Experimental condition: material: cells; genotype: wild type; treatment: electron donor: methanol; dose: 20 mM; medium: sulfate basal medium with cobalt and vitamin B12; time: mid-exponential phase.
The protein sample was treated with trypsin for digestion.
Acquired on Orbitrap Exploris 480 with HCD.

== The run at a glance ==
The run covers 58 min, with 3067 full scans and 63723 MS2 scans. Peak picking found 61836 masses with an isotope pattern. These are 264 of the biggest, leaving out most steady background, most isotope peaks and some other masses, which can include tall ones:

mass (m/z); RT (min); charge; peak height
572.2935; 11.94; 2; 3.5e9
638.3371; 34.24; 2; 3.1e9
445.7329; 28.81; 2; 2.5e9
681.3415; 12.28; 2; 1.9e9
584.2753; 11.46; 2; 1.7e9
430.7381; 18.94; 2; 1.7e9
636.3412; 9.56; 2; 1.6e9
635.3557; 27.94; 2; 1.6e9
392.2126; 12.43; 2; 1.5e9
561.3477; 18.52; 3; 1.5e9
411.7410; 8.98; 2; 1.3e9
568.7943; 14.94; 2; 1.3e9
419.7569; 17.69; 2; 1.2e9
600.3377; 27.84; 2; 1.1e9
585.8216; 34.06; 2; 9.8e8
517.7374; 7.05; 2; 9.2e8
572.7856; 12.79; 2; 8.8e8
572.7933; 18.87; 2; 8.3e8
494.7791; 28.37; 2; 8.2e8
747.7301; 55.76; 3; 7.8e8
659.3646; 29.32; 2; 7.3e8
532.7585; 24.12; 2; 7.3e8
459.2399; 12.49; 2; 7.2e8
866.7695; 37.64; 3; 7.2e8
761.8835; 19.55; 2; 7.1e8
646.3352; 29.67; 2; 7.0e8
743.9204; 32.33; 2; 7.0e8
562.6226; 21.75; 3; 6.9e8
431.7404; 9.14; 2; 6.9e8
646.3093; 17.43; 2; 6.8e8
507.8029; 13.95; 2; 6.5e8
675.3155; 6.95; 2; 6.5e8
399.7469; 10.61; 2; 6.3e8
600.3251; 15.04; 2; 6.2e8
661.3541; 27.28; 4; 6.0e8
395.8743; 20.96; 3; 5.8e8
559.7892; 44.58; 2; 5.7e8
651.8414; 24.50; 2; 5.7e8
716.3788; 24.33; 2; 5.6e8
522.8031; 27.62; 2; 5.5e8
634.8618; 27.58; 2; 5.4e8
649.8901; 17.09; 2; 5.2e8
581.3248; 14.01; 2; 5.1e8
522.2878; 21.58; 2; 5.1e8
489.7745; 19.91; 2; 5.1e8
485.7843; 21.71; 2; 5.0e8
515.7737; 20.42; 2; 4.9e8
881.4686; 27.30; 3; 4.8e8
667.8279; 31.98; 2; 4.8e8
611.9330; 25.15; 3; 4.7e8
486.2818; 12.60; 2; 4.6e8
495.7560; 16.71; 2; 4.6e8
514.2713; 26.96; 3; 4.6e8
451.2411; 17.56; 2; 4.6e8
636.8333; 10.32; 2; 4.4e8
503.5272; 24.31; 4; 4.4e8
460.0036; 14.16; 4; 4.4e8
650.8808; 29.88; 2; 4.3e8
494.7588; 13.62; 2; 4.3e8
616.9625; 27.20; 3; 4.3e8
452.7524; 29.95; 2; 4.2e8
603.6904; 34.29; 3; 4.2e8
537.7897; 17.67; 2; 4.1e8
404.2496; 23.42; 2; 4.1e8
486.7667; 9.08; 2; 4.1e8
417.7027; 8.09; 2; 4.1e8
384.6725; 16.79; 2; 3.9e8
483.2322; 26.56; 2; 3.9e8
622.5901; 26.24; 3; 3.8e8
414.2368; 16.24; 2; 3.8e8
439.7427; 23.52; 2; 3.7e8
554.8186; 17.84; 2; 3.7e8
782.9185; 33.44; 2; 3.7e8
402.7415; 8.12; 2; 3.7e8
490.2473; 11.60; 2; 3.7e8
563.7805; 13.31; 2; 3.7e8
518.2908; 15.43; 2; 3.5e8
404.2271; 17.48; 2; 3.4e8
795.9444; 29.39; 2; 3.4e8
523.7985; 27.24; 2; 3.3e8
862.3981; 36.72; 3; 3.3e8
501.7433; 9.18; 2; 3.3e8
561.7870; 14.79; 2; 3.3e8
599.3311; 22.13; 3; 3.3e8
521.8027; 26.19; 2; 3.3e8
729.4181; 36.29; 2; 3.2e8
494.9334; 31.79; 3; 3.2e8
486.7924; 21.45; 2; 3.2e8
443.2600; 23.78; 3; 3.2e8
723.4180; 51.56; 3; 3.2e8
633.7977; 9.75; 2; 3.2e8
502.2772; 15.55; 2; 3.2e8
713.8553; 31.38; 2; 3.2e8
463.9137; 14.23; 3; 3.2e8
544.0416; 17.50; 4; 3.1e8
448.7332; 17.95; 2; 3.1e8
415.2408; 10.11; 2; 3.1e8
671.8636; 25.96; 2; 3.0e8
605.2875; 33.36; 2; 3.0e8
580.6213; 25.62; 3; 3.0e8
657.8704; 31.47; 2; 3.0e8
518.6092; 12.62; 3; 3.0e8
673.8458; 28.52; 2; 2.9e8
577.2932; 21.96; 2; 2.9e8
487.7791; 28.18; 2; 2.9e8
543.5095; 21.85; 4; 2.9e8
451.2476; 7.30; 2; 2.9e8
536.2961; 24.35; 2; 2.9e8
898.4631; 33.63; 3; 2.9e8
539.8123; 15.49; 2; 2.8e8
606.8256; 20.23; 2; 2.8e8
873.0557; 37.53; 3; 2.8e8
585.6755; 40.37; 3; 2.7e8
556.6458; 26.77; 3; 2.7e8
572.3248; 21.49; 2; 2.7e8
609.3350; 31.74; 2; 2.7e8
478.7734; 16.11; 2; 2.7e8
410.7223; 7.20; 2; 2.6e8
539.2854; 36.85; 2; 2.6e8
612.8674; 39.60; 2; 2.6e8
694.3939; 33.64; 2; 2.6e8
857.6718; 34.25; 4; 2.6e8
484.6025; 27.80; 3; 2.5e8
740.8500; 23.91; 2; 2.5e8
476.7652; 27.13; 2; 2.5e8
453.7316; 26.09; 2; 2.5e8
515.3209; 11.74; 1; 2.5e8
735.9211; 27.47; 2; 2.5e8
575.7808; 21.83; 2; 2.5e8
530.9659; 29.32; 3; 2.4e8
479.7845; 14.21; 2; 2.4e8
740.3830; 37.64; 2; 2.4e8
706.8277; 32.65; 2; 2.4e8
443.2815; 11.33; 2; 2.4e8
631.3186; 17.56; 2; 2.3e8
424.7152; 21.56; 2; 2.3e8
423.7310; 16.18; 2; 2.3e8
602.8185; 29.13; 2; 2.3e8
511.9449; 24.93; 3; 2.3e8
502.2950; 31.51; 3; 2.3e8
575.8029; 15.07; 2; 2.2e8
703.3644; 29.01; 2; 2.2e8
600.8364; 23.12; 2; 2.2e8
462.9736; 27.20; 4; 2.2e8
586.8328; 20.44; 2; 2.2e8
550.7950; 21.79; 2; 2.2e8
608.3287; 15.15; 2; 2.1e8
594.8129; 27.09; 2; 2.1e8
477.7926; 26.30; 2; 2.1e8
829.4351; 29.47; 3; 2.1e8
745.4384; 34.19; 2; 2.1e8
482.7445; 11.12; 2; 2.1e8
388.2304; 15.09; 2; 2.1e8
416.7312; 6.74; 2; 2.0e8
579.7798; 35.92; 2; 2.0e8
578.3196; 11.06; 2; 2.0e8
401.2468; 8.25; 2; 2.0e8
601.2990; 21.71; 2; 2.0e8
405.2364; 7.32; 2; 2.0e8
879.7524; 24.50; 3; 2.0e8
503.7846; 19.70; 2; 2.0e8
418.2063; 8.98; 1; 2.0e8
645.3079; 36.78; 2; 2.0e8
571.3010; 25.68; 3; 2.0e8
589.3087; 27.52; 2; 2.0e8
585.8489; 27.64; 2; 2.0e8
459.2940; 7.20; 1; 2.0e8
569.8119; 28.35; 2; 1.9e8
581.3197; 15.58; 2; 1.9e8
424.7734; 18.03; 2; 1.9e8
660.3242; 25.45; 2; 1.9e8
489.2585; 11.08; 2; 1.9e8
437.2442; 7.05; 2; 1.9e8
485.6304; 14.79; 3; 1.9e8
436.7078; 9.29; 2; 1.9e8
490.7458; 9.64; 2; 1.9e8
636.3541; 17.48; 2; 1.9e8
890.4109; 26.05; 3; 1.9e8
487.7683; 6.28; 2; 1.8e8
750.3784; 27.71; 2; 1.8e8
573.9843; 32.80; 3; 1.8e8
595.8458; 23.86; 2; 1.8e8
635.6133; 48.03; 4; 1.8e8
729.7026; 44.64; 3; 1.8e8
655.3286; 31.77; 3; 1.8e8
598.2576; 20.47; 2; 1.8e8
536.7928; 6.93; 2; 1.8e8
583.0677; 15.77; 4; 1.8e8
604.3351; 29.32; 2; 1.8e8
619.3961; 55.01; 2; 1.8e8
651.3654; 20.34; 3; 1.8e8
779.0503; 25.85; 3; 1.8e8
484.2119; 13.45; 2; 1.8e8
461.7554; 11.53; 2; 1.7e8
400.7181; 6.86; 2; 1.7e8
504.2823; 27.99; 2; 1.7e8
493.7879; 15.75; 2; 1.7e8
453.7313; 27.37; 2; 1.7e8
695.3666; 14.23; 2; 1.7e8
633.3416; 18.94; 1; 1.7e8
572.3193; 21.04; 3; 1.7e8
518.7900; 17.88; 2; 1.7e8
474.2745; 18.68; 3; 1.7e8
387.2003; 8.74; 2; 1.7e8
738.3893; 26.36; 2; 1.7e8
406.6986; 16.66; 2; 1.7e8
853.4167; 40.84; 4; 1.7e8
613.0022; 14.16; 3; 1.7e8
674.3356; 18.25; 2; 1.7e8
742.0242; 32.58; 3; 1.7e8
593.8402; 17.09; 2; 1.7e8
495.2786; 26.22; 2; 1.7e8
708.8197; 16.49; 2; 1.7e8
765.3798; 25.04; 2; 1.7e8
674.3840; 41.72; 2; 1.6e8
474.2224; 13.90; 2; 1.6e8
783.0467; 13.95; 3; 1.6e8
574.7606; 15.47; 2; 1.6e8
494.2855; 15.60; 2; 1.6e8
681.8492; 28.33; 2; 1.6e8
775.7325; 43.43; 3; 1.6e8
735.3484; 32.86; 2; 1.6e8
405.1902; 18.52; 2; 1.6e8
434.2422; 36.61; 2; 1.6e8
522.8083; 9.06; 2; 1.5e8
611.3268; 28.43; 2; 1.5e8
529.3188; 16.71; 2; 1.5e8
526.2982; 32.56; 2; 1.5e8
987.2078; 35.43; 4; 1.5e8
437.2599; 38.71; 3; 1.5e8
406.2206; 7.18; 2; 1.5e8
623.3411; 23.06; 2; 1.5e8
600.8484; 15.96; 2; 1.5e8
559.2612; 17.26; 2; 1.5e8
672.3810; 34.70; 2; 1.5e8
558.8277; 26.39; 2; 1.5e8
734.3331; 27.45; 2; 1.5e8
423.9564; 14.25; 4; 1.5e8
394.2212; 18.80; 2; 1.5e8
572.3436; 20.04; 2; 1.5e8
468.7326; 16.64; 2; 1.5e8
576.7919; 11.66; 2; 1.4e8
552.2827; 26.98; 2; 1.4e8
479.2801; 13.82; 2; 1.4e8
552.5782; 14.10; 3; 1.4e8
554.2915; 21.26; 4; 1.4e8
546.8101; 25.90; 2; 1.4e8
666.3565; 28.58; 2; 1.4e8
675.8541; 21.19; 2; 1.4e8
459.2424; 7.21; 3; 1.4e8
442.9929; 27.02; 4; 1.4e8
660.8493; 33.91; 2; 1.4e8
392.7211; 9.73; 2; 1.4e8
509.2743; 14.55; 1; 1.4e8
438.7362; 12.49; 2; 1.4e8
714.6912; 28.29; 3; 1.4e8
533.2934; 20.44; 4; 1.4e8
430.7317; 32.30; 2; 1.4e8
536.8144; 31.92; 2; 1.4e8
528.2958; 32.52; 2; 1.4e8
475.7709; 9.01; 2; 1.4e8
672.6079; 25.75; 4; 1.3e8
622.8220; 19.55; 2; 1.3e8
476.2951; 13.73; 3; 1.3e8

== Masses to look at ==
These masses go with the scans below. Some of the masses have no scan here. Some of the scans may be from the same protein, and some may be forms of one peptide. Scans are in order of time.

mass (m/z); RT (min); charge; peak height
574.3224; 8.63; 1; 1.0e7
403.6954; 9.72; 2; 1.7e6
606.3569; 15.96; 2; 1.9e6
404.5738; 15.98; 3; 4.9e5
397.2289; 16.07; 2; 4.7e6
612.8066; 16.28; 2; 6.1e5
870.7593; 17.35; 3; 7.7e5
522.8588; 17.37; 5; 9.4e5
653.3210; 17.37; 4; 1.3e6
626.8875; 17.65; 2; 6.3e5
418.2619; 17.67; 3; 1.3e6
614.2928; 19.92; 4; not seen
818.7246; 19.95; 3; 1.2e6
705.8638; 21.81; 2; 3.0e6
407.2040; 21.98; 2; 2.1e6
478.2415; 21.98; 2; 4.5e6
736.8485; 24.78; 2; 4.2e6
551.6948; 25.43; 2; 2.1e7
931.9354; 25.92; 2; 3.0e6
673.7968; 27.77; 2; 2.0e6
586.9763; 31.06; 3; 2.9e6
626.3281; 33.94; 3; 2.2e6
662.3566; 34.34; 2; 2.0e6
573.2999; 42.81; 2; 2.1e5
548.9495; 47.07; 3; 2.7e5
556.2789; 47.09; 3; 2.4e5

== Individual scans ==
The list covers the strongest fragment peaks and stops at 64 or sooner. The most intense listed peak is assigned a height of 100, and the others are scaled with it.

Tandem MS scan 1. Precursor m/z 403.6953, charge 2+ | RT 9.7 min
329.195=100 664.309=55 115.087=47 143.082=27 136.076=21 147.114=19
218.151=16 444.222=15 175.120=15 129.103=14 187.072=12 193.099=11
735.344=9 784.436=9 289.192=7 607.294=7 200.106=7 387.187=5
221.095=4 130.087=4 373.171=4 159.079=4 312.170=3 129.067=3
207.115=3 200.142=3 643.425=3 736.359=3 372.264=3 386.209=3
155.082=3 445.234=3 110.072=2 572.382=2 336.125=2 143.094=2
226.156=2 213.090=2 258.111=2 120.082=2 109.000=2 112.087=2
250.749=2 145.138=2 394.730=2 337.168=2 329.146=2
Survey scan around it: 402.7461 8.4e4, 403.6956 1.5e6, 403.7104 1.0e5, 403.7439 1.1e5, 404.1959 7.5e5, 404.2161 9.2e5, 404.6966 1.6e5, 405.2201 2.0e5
Matched peaks: {"y1": 175.120, "y3": 329.195, "y4": 444.222, "y6": 664.309, "y7": 735.344, "b2": 143.082, "b3": 200.106, "y3-NH3": 312.170, "a2": 115.087, "int AG": 129.067, "int PG": 155.082, "int GY-CO": 193.099, "int DP": 213.090, "int GY": 221.095, "immonium R-NH3": 112.087, "immonium Y": 136.076}
Candidates, best first:
1) AAGYDPGR 99%

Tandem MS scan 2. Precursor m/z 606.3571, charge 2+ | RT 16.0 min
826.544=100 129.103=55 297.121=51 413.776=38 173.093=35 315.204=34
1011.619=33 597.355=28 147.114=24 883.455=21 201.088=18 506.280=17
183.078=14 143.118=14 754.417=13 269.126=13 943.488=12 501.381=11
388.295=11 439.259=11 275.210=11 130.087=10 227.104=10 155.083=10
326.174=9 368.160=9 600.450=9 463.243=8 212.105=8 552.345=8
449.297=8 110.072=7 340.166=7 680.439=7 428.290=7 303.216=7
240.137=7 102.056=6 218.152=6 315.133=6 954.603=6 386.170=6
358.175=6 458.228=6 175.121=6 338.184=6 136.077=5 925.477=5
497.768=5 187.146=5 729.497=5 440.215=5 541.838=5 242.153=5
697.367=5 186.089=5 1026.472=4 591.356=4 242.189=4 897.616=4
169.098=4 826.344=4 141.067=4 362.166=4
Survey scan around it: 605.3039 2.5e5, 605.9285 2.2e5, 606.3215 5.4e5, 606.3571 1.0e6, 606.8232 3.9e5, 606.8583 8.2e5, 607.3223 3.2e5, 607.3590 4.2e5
Matched peaks: {"y1": 147.114, "y2": 275.210, "y3": 388.295, "y4": 501.381, "y5": 600.450, "y6": 729.497, "y7": 826.544, "y7++": 413.776, "y8++": 449.297, "y9": 954.603, "y10": 1011.619, "y11++": 541.838, "b2": 201.088, "b4": 315.133, "b5": 386.170, "y1-H2O": 129.103, "y1-NH3": 130.087, "b2-H2O": 183.078, "b4-H2O": 297.121, "b5-H2O": 368.160, "a1": 102.056, "a2": 173.093, "a5": 358.175, "parent-H2O++": 597.355, "int AP": 169.098, "int AGG": 186.089, "int PE": 227.104, "int LK": 242.189, "int PEV": 326.174, "int PEVI": 439.259, "int PEVIL": 552.345, "int PEVILK": 680.439}
Candidates, best first:
1) EAGGAPEVILKK 99%
Likely interfering peptide: AEKEYYLPAK, 2+, precursor 606.32. Ions: y2 218.152, y3 315.204, y4 428.290, b4 458.228, y5 591.356, y6 754.417

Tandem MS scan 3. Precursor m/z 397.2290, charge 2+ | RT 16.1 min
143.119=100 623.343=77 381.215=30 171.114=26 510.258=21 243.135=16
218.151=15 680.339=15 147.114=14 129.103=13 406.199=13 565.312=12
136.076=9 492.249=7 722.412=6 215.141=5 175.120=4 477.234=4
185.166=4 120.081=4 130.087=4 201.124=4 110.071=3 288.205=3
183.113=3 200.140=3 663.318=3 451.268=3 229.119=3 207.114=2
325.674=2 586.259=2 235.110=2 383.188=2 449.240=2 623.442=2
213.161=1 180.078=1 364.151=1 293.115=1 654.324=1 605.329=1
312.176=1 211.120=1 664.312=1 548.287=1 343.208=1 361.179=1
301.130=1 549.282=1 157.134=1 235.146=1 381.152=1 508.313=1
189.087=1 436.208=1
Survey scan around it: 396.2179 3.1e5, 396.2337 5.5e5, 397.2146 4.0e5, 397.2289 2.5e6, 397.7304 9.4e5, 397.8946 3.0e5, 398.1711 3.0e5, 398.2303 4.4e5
Matched peaks: {"y1": 147.114, "y2": 218.151, "y3": 381.215, "y4": 510.258, "y5": 623.343, "y5++": 312.176, "y6": 722.412, "b2": 171.114, "y1-H2O": 129.103, "y1-NH3": 130.087, "y2-H2O": 200.140, "y2-NH3": 201.124, "y4-H2O": 492.249, "y5-H2O": 605.329, "a2": 143.119, "int VL-CO": 185.166, "int YA-CO": 207.114, "int VL": 213.161, "int LE-CO": 215.141, "int YA": 235.110, "int LE": 243.135, "int EY": 293.115, "int EYA": 364.151, "int LEY": 406.199, "int LEYA": 477.234, "immonium Y": 136.076}
Candidates, best first:
1) AVLEYAK 98%

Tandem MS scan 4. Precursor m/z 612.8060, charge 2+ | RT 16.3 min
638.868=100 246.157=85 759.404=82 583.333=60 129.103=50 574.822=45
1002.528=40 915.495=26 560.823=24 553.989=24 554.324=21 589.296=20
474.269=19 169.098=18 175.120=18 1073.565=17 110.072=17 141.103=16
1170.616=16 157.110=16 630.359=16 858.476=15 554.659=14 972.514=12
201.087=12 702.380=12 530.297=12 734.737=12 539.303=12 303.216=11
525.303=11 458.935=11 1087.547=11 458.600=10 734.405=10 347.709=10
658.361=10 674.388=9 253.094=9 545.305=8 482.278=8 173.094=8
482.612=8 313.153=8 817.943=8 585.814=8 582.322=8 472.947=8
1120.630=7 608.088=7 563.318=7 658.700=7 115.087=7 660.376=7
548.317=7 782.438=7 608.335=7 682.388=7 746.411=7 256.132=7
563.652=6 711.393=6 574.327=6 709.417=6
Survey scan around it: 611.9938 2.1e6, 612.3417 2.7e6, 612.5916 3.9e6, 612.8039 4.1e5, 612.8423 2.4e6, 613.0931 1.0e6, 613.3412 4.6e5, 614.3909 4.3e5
Matched peaks: {"y1": 175.120, "y4": 474.269, "y5": 545.305, "y9": 972.514, "y10": 1087.547, "b2": 253.094, "y1-H2O": 157.110, "immonium H": 110.072}
Candidates, best first:
1) HDAQIDAALDR 90%
Likely interfering peptide: RPAAAARPSGAAAKPASGVGIDLDAR, 4+, precursor 612.34. Ions: y2 246.157, y5 589.296, y6 702.380, y7 759.404, y8 858.476, y9 915.495, y10 1002.528, y11 1073.565, y12 1170.616

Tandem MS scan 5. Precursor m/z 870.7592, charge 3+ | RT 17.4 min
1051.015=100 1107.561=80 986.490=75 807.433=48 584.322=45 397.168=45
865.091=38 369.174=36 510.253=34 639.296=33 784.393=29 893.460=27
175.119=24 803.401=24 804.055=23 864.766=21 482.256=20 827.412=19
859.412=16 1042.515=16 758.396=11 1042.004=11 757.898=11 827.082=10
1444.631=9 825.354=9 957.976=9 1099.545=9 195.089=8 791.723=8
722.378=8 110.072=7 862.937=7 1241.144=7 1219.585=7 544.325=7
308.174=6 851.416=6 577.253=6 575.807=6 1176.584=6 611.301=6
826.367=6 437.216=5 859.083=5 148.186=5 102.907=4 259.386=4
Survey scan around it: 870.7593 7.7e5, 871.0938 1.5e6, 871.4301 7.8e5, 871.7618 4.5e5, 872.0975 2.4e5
Matched peaks: {"y1": 175.119, "y5": 544.325, "y12++": 584.322, "y14++": 722.378, "y15++": 757.898, "y16++": 807.433, "y18++": 893.460, "y19++": 957.976, "y20++": 986.490, "y21++": 1051.015, "y22++": 1107.561, "y23+++": 784.393, "y24+++": 803.401, "y25+++": 827.082, "b4": 397.168, "b5": 510.253, "b6": 639.296, "b8": 825.354, "y12-NH3++": 575.807, "y21-H2O++": 1042.004, "y21-NH3++": 1042.515, "a4": 369.174, "a5": 482.256, "a6": 611.301, "parent-H2O+++": 864.766, "parent-NH3+++": 865.091, "int GH": 195.089, "int GHL": 308.174, "int GHLE": 437.216, "immonium H": 110.072, "y15++ M+1": 758.396, "y25+++ M+1": 827.412}
Candidates, best first:
1) MAGHLEGEGDVAFEPGQGAGRPGSKR 90%

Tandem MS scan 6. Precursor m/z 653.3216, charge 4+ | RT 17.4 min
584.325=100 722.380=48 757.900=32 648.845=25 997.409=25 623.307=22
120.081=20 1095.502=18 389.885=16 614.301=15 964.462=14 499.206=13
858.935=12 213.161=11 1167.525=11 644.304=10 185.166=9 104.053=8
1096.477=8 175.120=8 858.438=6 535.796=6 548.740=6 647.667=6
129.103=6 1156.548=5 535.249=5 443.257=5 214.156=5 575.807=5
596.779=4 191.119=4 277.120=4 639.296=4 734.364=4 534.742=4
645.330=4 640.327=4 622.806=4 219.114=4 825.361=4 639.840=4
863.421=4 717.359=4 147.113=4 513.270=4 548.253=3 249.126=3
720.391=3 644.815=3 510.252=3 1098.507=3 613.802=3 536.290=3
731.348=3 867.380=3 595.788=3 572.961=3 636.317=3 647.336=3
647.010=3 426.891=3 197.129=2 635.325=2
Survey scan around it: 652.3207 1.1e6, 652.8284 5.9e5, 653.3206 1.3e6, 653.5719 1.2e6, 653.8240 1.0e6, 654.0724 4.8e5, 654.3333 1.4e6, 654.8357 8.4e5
The same neutral mass as scan 5, in a different charge state and at about the same time. Shared peaks include that scan's b5, b6, b8, y1, y12++, y14++ and y15++.
Matched peaks: {"y1": 175.120, "y9++": 443.257, "y11++": 535.796, "y12++": 584.325, "y12+++": 389.885, "y13++": 648.845, "y14++": 722.380, "y15++": 757.900, "b5": 510.252, "b6": 639.296, "b8": 825.361, "b10": 997.409, "b10++": 499.206, "b11": 1096.477, "b11++": 548.740, "b12": 1167.525, "y12-NH3++": 575.807, "y13-H2O++": 639.840, "y13-NH3++": 640.327, "int AF-CO": 191.119, "int AF": 219.114, "int FE-CO": 249.126, "int FE": 277.120, "immonium M": 104.053, "immonium F": 120.081}
Candidates, best first:
1) MAGHLEGEGDVAFEPGQGAGRPGSKR 90%

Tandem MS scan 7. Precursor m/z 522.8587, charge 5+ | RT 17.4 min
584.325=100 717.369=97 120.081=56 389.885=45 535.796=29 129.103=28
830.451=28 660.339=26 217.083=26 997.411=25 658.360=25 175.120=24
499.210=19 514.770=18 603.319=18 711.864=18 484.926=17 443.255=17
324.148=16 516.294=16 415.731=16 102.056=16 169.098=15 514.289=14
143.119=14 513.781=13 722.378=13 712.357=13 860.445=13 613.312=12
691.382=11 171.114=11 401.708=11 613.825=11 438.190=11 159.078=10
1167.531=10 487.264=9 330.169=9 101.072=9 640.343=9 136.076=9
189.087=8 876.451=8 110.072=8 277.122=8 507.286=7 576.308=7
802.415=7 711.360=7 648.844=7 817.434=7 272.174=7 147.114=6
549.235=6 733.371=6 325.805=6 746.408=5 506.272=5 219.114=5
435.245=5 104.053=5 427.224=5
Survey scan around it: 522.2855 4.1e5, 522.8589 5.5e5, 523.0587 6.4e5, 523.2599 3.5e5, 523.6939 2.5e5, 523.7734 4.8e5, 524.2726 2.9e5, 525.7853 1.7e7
The same neutral mass as scan 6, in a different charge state and at about the same time. The peaks in common include that scan's b10++, y1, y9++, y11++, y12++, y12+++, y13++ and y14++.
Matched peaks: {"y1": 175.120, "y9++": 443.255, "y10++": 507.286, "y11++": 535.796, "y12++": 584.325, "y12+++": 389.885, "y13++": 648.844, "y14++": 722.378, "b10": 997.411, "b10++": 499.210, "immonium Q": 101.072, "immonium E": 102.056, "immonium M": 104.053, "immonium H": 110.072, "immonium F": 120.081}
Candidates, best first:
1) MAGHLEGEGDVAFEPGQGAGRPGSKR 90%

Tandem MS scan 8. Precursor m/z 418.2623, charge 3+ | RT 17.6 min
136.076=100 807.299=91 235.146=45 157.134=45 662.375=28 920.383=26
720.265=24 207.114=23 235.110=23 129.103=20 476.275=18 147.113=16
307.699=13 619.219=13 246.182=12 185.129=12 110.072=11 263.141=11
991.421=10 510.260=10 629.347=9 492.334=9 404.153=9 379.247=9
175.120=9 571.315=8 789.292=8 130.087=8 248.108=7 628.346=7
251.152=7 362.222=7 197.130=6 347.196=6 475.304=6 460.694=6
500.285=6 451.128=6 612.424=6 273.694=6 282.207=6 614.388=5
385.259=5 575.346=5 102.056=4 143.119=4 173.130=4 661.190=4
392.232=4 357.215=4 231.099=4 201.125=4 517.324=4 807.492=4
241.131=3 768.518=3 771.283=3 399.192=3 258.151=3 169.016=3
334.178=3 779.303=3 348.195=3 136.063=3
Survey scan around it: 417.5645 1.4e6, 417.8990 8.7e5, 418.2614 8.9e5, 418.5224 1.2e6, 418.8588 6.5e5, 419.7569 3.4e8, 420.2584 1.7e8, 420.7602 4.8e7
Matched peaks: {"y1": 147.113, "y2": 246.182, "y4": 476.275, "y5": 575.346, "y6": 662.375, "b3": 379.247, "b4": 492.334, "y1-H2O": 129.103, "y1-NH3": 130.087, "y3-H2O": 357.215, "b3-NH3": 362.222, "b4-NH3": 475.304, "immonium E": 102.056, "immonium H": 110.072}
Candidates, best first:
1) KLHLVSVTEVK 99%

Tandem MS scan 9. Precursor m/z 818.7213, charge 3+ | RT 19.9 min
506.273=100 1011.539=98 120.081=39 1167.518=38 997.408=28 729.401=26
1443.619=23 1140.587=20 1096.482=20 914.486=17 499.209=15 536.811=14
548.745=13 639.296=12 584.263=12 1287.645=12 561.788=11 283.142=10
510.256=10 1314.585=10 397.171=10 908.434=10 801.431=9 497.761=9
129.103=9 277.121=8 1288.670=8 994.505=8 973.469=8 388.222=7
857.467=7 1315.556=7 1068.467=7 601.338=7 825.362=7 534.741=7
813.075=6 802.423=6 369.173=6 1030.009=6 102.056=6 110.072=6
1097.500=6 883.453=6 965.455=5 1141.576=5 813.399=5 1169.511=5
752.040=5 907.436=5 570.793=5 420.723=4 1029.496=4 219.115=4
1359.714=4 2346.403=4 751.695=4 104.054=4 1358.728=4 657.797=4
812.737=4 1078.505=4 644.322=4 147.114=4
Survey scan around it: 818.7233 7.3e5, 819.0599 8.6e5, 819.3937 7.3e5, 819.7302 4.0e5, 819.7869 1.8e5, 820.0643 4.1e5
Relative to scan 5, the neutral mass is about 156.11 Da lighter. The peaks in common include that scan's b4, b5, b6 and b8. Shifted by that mass, divided by the ion's charge: scan 5's y5 to 388.222 (y4 here), y12++ to 506.273 (y11++ here), y14++ to 644.322 (y13++ here), y20++ to 908.434 (y19++ here), y22++ to 1029.496 (y21++ here).
Matched peaks: {"y1": 147.114, "y4": 388.222, "y6": 601.338, "y8": 729.401, "y9": 857.467, "y10": 914.486, "y11": 1011.539, "y11++": 506.273, "y12": 1140.587, "y12++": 570.793, "y13": 1287.645, "y13++": 644.322, "y19++": 908.434, "y21++": 1029.496, "b4": 397.171, "b5": 510.256, "b6": 639.296, "b8": 825.362, "b10": 997.408, "b10++": 499.209, "b11": 1096.482, "b11++": 548.745, "b12": 1167.518, "b12++": 584.263, "b13": 1314.585, "b13++": 657.797, "b14": 1443.619, "y1-H2O": 129.103, "y9-NH3++": 420.723, "y11-NH3": 994.505, "y11-NH3++": 497.761, "y12-H2O++": 561.788, "a4": 369.173, "parent-H2O+++": 812.737, "int AF": 219.115, "int FE": 277.121, "int PGQ": 283.142, "immonium E": 102.056, "immonium M": 104.054, "immonium H": 110.072, "immonium F": 120.081, "parent-H2O+++ M+1": 813.075}
Candidates, best first:
1) MAGHLEGEGDVAFEPGQGAGRPGSK 99%

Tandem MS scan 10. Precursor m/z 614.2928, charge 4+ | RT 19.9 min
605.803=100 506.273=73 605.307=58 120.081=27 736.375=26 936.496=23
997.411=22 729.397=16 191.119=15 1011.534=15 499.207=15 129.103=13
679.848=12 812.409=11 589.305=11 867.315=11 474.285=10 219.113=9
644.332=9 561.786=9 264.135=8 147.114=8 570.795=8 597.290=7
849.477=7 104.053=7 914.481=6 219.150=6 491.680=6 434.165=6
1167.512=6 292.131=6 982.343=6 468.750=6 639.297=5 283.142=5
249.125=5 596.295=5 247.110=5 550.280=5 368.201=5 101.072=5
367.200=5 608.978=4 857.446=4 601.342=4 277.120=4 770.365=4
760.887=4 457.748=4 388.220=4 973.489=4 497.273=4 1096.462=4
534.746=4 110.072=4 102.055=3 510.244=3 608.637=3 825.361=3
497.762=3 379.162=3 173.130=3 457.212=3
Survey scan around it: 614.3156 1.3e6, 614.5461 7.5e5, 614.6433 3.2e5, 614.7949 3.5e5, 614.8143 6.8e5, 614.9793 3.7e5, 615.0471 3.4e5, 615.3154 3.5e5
The same neutral mass as scan 9, at another charge and at about the same time. Recurring here: that scan's y4, y6, y8, y10, y11, y11++, y12++ and y13++.
Matched peaks: {"y1": 147.114, "y4": 388.220, "y6": 601.342, "y8": 729.397, "y9": 857.446, "y10": 914.481, "y10++": 457.748, "y11": 1011.534, "y11++": 506.273, "y12++": 570.795, "y13++": 644.332, "y14++": 679.848, "b5": 510.244, "b6": 639.297, "b8": 825.361, "b10": 997.411, "b10++": 499.207, "b11": 1096.462, "b12": 1167.512, "y1-H2O": 129.103, "y11-H2O++": 497.273, "y11-NH3++": 497.762, "y12-H2O++": 561.786, "int PGQ": 283.142, "immonium Q": 101.072, "immonium E": 102.055, "immonium M": 104.053, "immonium H": 110.072, "immonium F": 120.081}
Candidates, best first:
1) MAGHLEGEGDVAFEPGQGAGRPGSK 99%
Likely interfering peptide: QYSIFDKNGR, 2+, precursor 614.31. Ions: b2 292.131, b3 379.162, y5 589.305, y6 736.375, y8 936.496

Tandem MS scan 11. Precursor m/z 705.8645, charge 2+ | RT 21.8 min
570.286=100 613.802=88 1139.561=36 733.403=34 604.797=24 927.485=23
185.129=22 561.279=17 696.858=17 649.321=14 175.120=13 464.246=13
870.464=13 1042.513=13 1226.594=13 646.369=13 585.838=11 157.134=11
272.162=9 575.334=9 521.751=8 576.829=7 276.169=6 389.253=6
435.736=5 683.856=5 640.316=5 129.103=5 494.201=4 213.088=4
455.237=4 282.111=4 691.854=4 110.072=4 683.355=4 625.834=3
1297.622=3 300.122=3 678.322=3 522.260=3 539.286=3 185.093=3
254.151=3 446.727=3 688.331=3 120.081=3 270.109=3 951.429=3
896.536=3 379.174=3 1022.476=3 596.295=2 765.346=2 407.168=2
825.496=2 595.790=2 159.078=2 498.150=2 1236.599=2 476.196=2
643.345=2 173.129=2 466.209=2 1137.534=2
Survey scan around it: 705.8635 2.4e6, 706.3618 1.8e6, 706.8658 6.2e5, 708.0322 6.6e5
Matched peaks: {"y1": 175.120, "y2": 276.169, "y3": 389.253, "y4": 575.334, "y5": 646.369, "y6": 733.403, "y7": 870.464, "y7++": 435.736, "y8": 927.485, "y8++": 464.246, "y9": 1042.513, "y10": 1139.561, "y10++": 570.286, "y11": 1226.594, "y11++": 613.802, "y12": 1297.622, "y12++": 649.321, "b2": 185.129, "b3": 272.162, "b7": 678.322, "b10": 1022.476, "b12": 1236.599, "y8-H2O++": 455.237, "y10-H2O++": 561.279, "y11-H2O++": 604.797, "y12-H2O++": 640.316, "b3-H2O": 254.151, "a2": 157.134, "parent-H2O++": 696.858, "int AS": 159.078, "int SP": 185.093, "int PD": 213.088, "int PDG": 270.109, "int SPD-H2O": 282.111, "int SPD": 300.122, "int PDGH": 407.168, "int PDGHS": 494.201, "immonium H": 110.072}
Candidates, best first:
1) LASPDGHSAWLTR 99%

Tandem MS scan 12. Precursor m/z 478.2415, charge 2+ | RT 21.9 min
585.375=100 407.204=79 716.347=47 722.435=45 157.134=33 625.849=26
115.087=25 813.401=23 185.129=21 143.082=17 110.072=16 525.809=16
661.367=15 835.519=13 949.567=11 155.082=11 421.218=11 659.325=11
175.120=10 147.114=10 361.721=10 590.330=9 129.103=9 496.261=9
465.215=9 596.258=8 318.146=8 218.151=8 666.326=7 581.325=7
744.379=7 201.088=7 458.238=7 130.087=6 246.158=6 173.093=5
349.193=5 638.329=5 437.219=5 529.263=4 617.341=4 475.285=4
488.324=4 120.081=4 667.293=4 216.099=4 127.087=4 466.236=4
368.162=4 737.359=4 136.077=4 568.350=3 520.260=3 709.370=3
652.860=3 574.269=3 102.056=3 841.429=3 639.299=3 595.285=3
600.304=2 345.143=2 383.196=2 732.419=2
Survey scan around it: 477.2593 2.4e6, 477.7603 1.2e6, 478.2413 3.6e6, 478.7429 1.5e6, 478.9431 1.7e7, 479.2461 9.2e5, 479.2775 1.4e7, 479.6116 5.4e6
Matched peaks: {"y1": 147.114, "y2": 218.151, "y3": 349.193, "y4": 496.261, "y5": 659.325, "y6": 716.347, "y7": 813.401, "y7++": 407.204, "b2": 143.082, "y1-H2O": 129.103, "y1-NH3": 130.087, "a2": 115.087, "int PGY": 318.146, "int GYF": 368.162, "int PGYF": 465.215, "int PGYFM": 596.258, "int PGYFMA": 667.293, "immonium F": 120.081, "immonium Y": 136.077}
Candidates, best first:
1) AAPGYFMAK 99%
Likely interfering peptide: LAAETNLHPSILR, 3+, precursor 478.94. Ions: y1 175.120, b2 185.129, y4 488.324, y5 585.375, b6 600.304, y6 722.435, y7 835.519, y8 949.567

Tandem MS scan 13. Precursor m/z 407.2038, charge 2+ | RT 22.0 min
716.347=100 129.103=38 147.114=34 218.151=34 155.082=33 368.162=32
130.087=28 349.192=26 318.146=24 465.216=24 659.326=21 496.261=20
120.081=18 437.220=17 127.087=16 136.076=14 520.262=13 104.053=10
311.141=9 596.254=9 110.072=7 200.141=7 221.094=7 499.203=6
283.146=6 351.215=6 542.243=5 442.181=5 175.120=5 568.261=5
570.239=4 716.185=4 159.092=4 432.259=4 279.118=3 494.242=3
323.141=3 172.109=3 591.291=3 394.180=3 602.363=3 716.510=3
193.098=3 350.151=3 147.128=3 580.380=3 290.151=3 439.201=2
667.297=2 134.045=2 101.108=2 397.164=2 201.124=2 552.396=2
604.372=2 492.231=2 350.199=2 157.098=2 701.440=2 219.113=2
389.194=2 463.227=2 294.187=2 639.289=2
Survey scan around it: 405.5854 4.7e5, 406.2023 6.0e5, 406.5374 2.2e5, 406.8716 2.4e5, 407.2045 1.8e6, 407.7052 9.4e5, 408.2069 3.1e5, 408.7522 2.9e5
Relative to scan 12, this peptide measures about 142.08 Da lighter. The two peak together, so the shorter may have broken off the longer in the ion source. The peaks in common include scan 12's y1, y2, y3, y4, y5 and y6.
Matched peaks: {"y1": 147.114, "y2": 218.151, "y3": 349.192, "y4": 496.261, "y5": 659.326, "y6": 716.347, "b2": 155.082, "b3": 318.146, "b4": 465.216, "b5": 596.254, "b6": 667.297, "y1-H2O": 129.103, "y1-NH3": 130.087, "y2-H2O": 200.141, "y2-NH3": 201.124, "a2": 127.087, "a3": 290.151, "a4": 437.220, "a5": 568.261, "int GY-CO": 193.098, "int GY": 221.094, "int FM": 279.118, "int YF-CO": 283.146, "int YF": 311.141, "int GYF": 368.162, "int YFM": 442.181, "int GYFM": 499.203, "immonium K": 101.108, "immonium M": 104.053, "immonium F": 120.081, "immonium Y": 136.076}
Candidates, best first:
1) PGYFMAK 99%

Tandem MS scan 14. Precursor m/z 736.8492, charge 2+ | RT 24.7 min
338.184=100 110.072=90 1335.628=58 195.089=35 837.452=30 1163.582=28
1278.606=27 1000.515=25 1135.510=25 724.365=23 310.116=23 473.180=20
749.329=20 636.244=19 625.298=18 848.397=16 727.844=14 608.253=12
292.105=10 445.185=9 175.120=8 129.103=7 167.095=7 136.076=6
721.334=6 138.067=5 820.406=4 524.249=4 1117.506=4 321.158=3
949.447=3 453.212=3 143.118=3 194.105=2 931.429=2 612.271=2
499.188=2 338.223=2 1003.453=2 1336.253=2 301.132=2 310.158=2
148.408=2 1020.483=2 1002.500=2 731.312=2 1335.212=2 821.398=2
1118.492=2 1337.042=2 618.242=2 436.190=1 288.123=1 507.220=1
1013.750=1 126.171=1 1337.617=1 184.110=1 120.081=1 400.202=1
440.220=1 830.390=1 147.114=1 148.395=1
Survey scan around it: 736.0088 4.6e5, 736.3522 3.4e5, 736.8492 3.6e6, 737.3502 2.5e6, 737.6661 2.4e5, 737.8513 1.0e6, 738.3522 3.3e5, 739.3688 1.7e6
Matched peaks: {"y1": 175.120, "y2": 338.184, "y3": 453.212, "y4": 524.249, "y5": 625.298, "y6": 724.365, "y7": 837.452, "y8": 1000.515, "y9": 1163.582, "y10": 1278.606, "y11": 1335.628, "b2": 195.089, "b3": 310.116, "b4": 473.180, "b5": 636.244, "b6": 749.329, "b7": 848.397, "b8": 949.447, "b9": 1020.483, "b10": 1135.510, "y2-NH3": 321.158, "y3-NH3": 436.190, "y4-NH3": 507.220, "b3-H2O": 292.105, "b6-H2O": 731.312, "b7-H2O": 830.390, "b8-H2O": 931.429, "b10-H2O": 1117.506, "a2": 167.095, "a4": 445.185, "a5": 608.253, "a6": 721.334, "a7": 820.406, "parent-H2O++": 727.844, "int TAD": 288.123, "int YYL": 440.220, "int GDYY": 499.188, "immonium H": 110.072, "immonium Y": 136.076}
Candidates, best first:
1) HGDYYLVTADYR 99%

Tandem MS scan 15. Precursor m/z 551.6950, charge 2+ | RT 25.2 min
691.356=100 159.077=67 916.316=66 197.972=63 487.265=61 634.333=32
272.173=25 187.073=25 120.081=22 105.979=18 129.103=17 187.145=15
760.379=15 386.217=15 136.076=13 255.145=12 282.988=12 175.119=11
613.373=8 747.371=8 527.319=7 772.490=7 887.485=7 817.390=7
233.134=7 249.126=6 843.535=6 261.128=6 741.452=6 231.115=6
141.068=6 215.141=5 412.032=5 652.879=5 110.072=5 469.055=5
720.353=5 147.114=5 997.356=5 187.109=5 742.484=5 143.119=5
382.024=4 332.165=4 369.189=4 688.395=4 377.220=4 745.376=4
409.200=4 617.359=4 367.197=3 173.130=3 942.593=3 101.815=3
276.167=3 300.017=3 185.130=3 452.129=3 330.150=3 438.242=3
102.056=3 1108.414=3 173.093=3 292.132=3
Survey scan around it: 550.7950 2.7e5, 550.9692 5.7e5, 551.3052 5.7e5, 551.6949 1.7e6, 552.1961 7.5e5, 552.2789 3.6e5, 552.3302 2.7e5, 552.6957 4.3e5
Matched peaks: no ion series assigned
Candidates, best first: not identified

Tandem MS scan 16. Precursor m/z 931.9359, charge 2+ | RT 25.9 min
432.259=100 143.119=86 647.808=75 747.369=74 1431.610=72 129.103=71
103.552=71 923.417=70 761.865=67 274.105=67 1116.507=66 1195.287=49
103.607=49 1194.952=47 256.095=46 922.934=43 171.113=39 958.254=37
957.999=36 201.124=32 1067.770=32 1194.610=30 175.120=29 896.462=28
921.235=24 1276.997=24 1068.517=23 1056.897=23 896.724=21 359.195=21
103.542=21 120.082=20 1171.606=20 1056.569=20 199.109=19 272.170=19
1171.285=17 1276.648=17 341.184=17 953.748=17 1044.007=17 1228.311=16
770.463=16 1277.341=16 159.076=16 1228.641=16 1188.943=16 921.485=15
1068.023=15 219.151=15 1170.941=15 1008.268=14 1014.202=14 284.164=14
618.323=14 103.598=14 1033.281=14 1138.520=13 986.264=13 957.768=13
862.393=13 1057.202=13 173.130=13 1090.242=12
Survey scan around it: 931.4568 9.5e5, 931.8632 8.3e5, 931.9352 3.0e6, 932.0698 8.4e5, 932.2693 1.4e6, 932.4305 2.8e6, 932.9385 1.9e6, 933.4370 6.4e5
Matched peaks: {"y1": 175.120, "y4": 432.259, "y6": 618.323, "y7": 747.369, "y8": 862.393, "y11++": 647.808, "y13++": 761.865, "b9": 1116.507, "b12": 1431.610, "parent-H2O++": 922.934, "parent-NH3++": 923.417, "int ADS-H2O": 256.095, "int ADS": 274.105, "immonium F": 120.082}
Candidates, best first:
1) PQDIDRFEDEADSAVR 99%

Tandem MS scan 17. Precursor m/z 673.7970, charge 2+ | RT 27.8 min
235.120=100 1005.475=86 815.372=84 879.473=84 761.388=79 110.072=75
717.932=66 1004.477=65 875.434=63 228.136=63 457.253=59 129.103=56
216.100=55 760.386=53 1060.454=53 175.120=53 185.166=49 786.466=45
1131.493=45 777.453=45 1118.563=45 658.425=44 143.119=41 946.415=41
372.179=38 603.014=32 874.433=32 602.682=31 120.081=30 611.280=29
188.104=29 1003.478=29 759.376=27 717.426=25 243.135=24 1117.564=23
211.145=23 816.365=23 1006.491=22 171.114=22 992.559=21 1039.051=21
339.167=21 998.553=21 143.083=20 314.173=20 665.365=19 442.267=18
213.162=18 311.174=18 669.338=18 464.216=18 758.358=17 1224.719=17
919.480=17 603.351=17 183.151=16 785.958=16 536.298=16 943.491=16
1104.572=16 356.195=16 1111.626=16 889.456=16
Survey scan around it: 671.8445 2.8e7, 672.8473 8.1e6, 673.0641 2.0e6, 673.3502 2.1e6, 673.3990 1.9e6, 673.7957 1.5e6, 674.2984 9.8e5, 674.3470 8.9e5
Matched peaks: {"y1": 175.120, "y4": 464.216, "y5": 611.280, "y6": 758.358, "y7": 815.372, "y8": 946.415, "y9": 1060.454, "y10": 1131.493, "b2": 216.100, "a2": 188.104, "immonium F": 120.081}
Candidates, best first:
1) NTANMGFFSSDR 99%

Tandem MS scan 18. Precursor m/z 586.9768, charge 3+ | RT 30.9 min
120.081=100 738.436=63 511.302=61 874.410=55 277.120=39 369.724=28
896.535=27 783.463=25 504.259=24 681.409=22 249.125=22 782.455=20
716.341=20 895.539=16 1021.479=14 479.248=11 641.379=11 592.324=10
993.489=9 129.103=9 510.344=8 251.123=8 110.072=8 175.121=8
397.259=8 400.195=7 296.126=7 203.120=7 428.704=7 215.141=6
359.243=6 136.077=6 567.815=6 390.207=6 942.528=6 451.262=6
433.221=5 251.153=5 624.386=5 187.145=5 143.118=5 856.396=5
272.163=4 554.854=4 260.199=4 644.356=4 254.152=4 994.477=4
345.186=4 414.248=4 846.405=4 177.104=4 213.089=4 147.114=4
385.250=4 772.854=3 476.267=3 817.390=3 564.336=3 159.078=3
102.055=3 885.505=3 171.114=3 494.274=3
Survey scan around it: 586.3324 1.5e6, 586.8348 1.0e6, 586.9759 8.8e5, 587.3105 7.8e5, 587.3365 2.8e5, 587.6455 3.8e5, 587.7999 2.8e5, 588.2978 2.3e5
Matched peaks: {"y1": 147.114, "y2": 260.199, "y3": 397.259, "y4": 510.344, "y5": 641.379, "y6": 738.436, "y6++": 369.724, "y7": 885.505, "y8": 942.528, "b3": 433.221, "b4": 504.259, "b6": 716.341, "b7": 817.390, "b8": 874.410, "b9": 1021.479, "y1-H2O": 129.103, "b7-H2O++": 400.195, "b8-H2O": 856.396, "b8-H2O++": 428.704, "a4": 476.267, "a9": 993.489, "int TG": 159.078, "int PD": 213.089, "int LH": 251.153, "int PMLH": 479.248, "immonium E": 102.055, "immonium H": 110.072, "immonium F": 120.081}
Candidates, best first:
1) RFEAPDTGFPMLHLK 99%
Likely interfering peptide: FELTGLPPAAR, 2+, precursor 586.33. Ions: y1 175.121, b2 277.120, b3 390.207, y4 414.248, y5 511.302, y6 624.386, y7 681.409, y8 782.455, y9 895.539

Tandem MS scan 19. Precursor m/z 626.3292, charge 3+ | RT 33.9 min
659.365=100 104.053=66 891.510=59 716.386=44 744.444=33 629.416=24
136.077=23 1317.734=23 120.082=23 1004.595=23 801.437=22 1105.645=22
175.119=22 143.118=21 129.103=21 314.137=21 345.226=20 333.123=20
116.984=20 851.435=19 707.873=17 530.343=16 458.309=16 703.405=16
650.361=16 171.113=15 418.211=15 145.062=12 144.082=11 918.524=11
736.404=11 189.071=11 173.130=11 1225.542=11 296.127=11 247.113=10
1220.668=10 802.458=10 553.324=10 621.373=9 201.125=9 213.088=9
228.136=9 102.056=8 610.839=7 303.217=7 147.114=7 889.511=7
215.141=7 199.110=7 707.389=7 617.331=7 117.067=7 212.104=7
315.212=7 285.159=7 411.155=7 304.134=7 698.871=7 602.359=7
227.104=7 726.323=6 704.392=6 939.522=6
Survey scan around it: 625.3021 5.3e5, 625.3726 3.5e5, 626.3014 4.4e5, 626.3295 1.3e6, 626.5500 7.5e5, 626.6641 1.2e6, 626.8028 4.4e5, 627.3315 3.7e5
Matched peaks: {"y1": 175.119, "y2": 303.217, "y4": 530.343, "y5": 629.416, "y5++": 315.212, "y6": 744.444, "y7": 891.510, "y8": 1004.595, "y9": 1105.645, "y9++": 553.324, "y10": 1220.668, "y10++": 610.839, "y11": 1317.734, "y11++": 659.365, "y12++": 716.386, "y14++": 801.437, "b2": 145.062, "b4": 333.123, "y11-H2O++": 650.361, "y12-H2O++": 707.389, "y12-NH3++": 707.873, "a2": 117.067, "int GI-CO": 143.118, "int GI": 171.113, "int GM": 189.071, "int NP": 212.104, "int PD": 213.088, "int TL": 215.141, "int IN": 228.136, "int GIN": 285.159, "int PDT-H2O": 296.127, "int PDT": 314.137, "immonium M": 104.053, "immonium F": 120.082}
Candidates, best first:
1) SGMGINPDTLFDVQVKR 99%

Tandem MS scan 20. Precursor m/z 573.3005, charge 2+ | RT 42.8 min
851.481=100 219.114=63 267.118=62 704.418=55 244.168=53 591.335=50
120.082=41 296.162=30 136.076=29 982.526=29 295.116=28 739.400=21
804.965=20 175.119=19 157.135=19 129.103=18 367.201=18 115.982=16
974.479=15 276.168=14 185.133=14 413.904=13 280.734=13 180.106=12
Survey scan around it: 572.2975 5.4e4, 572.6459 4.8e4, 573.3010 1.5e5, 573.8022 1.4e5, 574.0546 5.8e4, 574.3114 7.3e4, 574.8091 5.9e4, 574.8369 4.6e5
Matched peaks: {"y1": 175.119, "y2": 276.168, "y5": 591.335, "y5++": 296.162, "y6": 704.418, "y7": 851.481, "y8": 982.526, "b2": 295.116, "a2": 267.118, "immonium F": 120.082, "immonium Y": 136.076}
Candidates, best first:
1) YMFLMALTR 99%

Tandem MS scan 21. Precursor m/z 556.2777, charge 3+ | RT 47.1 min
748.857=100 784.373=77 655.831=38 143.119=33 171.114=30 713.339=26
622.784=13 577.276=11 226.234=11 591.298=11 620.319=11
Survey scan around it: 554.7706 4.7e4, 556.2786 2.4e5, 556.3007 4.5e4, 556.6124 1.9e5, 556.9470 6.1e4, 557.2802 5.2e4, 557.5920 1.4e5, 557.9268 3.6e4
Matched peaks: {"y5": 591.298, "y11++": 620.319, "y12++": 655.831, "y13++": 713.339, "y14++": 748.857, "y15++": 784.373, "b2": 171.114, "a2": 143.119}
Candidates, best first:
1) VAADAELAEALDMIGR and a sodium ion in place of a proton (+21.982 Da), position not fixed by the fragments 40%

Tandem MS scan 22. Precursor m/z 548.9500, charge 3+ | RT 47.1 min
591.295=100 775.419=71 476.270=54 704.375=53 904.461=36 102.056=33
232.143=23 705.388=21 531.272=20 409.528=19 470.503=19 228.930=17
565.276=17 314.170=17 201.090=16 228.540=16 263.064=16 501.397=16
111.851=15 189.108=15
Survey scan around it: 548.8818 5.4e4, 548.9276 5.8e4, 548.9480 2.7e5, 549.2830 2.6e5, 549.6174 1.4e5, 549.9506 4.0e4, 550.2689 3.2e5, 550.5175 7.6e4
Matched peaks: {"y2": 232.143, "y4": 476.270, "y5": 591.295, "y6": 704.375, "y7": 775.419, "y8": 904.461, "int AE": 201.090, "immonium E": 102.056}
Candidates, best first:
1) VAADAELAEALDMIGR 90%

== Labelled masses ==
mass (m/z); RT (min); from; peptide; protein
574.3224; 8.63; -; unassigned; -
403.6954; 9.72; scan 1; AAGYDPGR; Alpha-1,4 glucan phosphorylase (A0A4V0YQB8)
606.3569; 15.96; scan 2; EAGGAPEVILKK; Crp/Fnr family transcriptional regulator (A0A4P6HN54)
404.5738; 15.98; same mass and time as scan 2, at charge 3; EAGGAPEVILKK; Crp/Fnr family transcriptional regulator (A0A4P6HN54)
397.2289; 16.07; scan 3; AVLEYAK; Alpha-1,4 glucan phosphorylase (A0A4V0YQB8)
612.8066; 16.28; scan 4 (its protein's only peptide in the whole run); HDAQIDAALDR; dinB (rests on one peptide)
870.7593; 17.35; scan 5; MAGHLEGEGDVAFEPGQGAGRPGSKR; Uncharacterized protein (A0A4P6HNU4)
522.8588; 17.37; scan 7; MAGHLEGEGDVAFEPGQGAGRPGSKR; Uncharacterized protein (A0A4P6HNU4)
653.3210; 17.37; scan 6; MAGHLEGEGDVAFEPGQGAGRPGSKR; Uncharacterized protein (A0A4P6HNU4)
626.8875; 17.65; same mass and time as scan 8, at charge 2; KLHLVSVTEVK; Crp/Fnr family transcriptional regulator (A0A4P6HN54)
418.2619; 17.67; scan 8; KLHLVSVTEVK; Crp/Fnr family transcriptional regulator (A0A4P6HN54)
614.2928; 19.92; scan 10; MAGHLEGEGDVAFEPGQGAGRPGSK; Uncharacterized protein (A0A4P6HNU4)
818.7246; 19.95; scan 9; MAGHLEGEGDVAFEPGQGAGRPGSK; Uncharacterized protein (A0A4P6HNU4)
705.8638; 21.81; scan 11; LASPDGHSAWLTR; Uncharacterized protein (A0A4P6HNU4)
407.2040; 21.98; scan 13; PGYFMAK; Alpha-1,4 glucan phosphorylase (A0A4V0YQB8)
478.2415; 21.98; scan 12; AAPGYFMAK; Alpha-1,4 glucan phosphorylase (A0A4V0YQB8)
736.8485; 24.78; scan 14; HGDYYLVTADYR; Alpha-1,4 glucan phosphorylase (A0A4V0YQB8)
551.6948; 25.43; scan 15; unassigned; -
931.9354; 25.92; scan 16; PQDIDRFEDEADSAVR; Crp/Fnr family transcriptional regulator (A0A4P6HN54)
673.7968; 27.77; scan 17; NTANMGFFSSDR; Alpha-1,4 glucan phosphorylase (A0A4V0YQB8)
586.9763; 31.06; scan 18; RFEAPDTGFPMLHLK; YkgJ family cysteine cluster protein (A0A4P6HKY8)
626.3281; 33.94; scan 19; SGMGINPDTLFDVQVKR; Alpha-1,4 glucan phosphorylase (A0A4V0YQB8)
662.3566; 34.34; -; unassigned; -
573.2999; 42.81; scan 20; YMFLMALTR; YkgJ family cysteine cluster protein (A0A4P6HKY8)
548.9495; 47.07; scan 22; VAADAELAEALDMIGR; Alpha-1,4 glucan phosphorylase (A0A4V0YQB8)
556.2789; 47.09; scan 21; VAADAELAEALDMIGR plus a sodium ion in place of a proton (+21.982 Da), site not determined (only a guess); Alpha-1,4 glucan phosphorylase (A0A4V0YQB8), if the peptide is right

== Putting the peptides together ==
- Scans 1, 3, 12, 13, 14, 17, 19 and 22: 8 peptides of Alpha-1,4 glucan phosphorylase (C3Y92_00230, A0A4V0YQB8, Solidesulfovibrio carbinolicus). These scans cover residues 537-553, 593-601, 707-714, 716-731, 752-763 and 789-807 of its 817 residues. Scan 21 may belong here too.
- Scans 2, 8 and 16: 3 peptides of Crp/Fnr family transcriptional regulator (C3Y92_13465, A0A4P6HN54, Solidesulfovibrio carbinolicus). These scans cover residues 2-17, 185-195 and 259-270 of its 400 residues.
- Scans 5, 6, 7, 9, 10 and 11: 3 peptides of Uncharacterized protein (C3Y92_14325, A0A4P6HNU4, Solidesulfovibrio carbinolicus). These scans cover residues 64-76 and 224-249 of its 354 residues.
- Scans 18 and 20: 2 peptides of YkgJ family cysteine cluster protein (C3Y92_08845, A0A4P6HKY8, Solidesulfovibrio carbinolicus). These scans cover residues 80-94 and 180-188 of its 268 residues.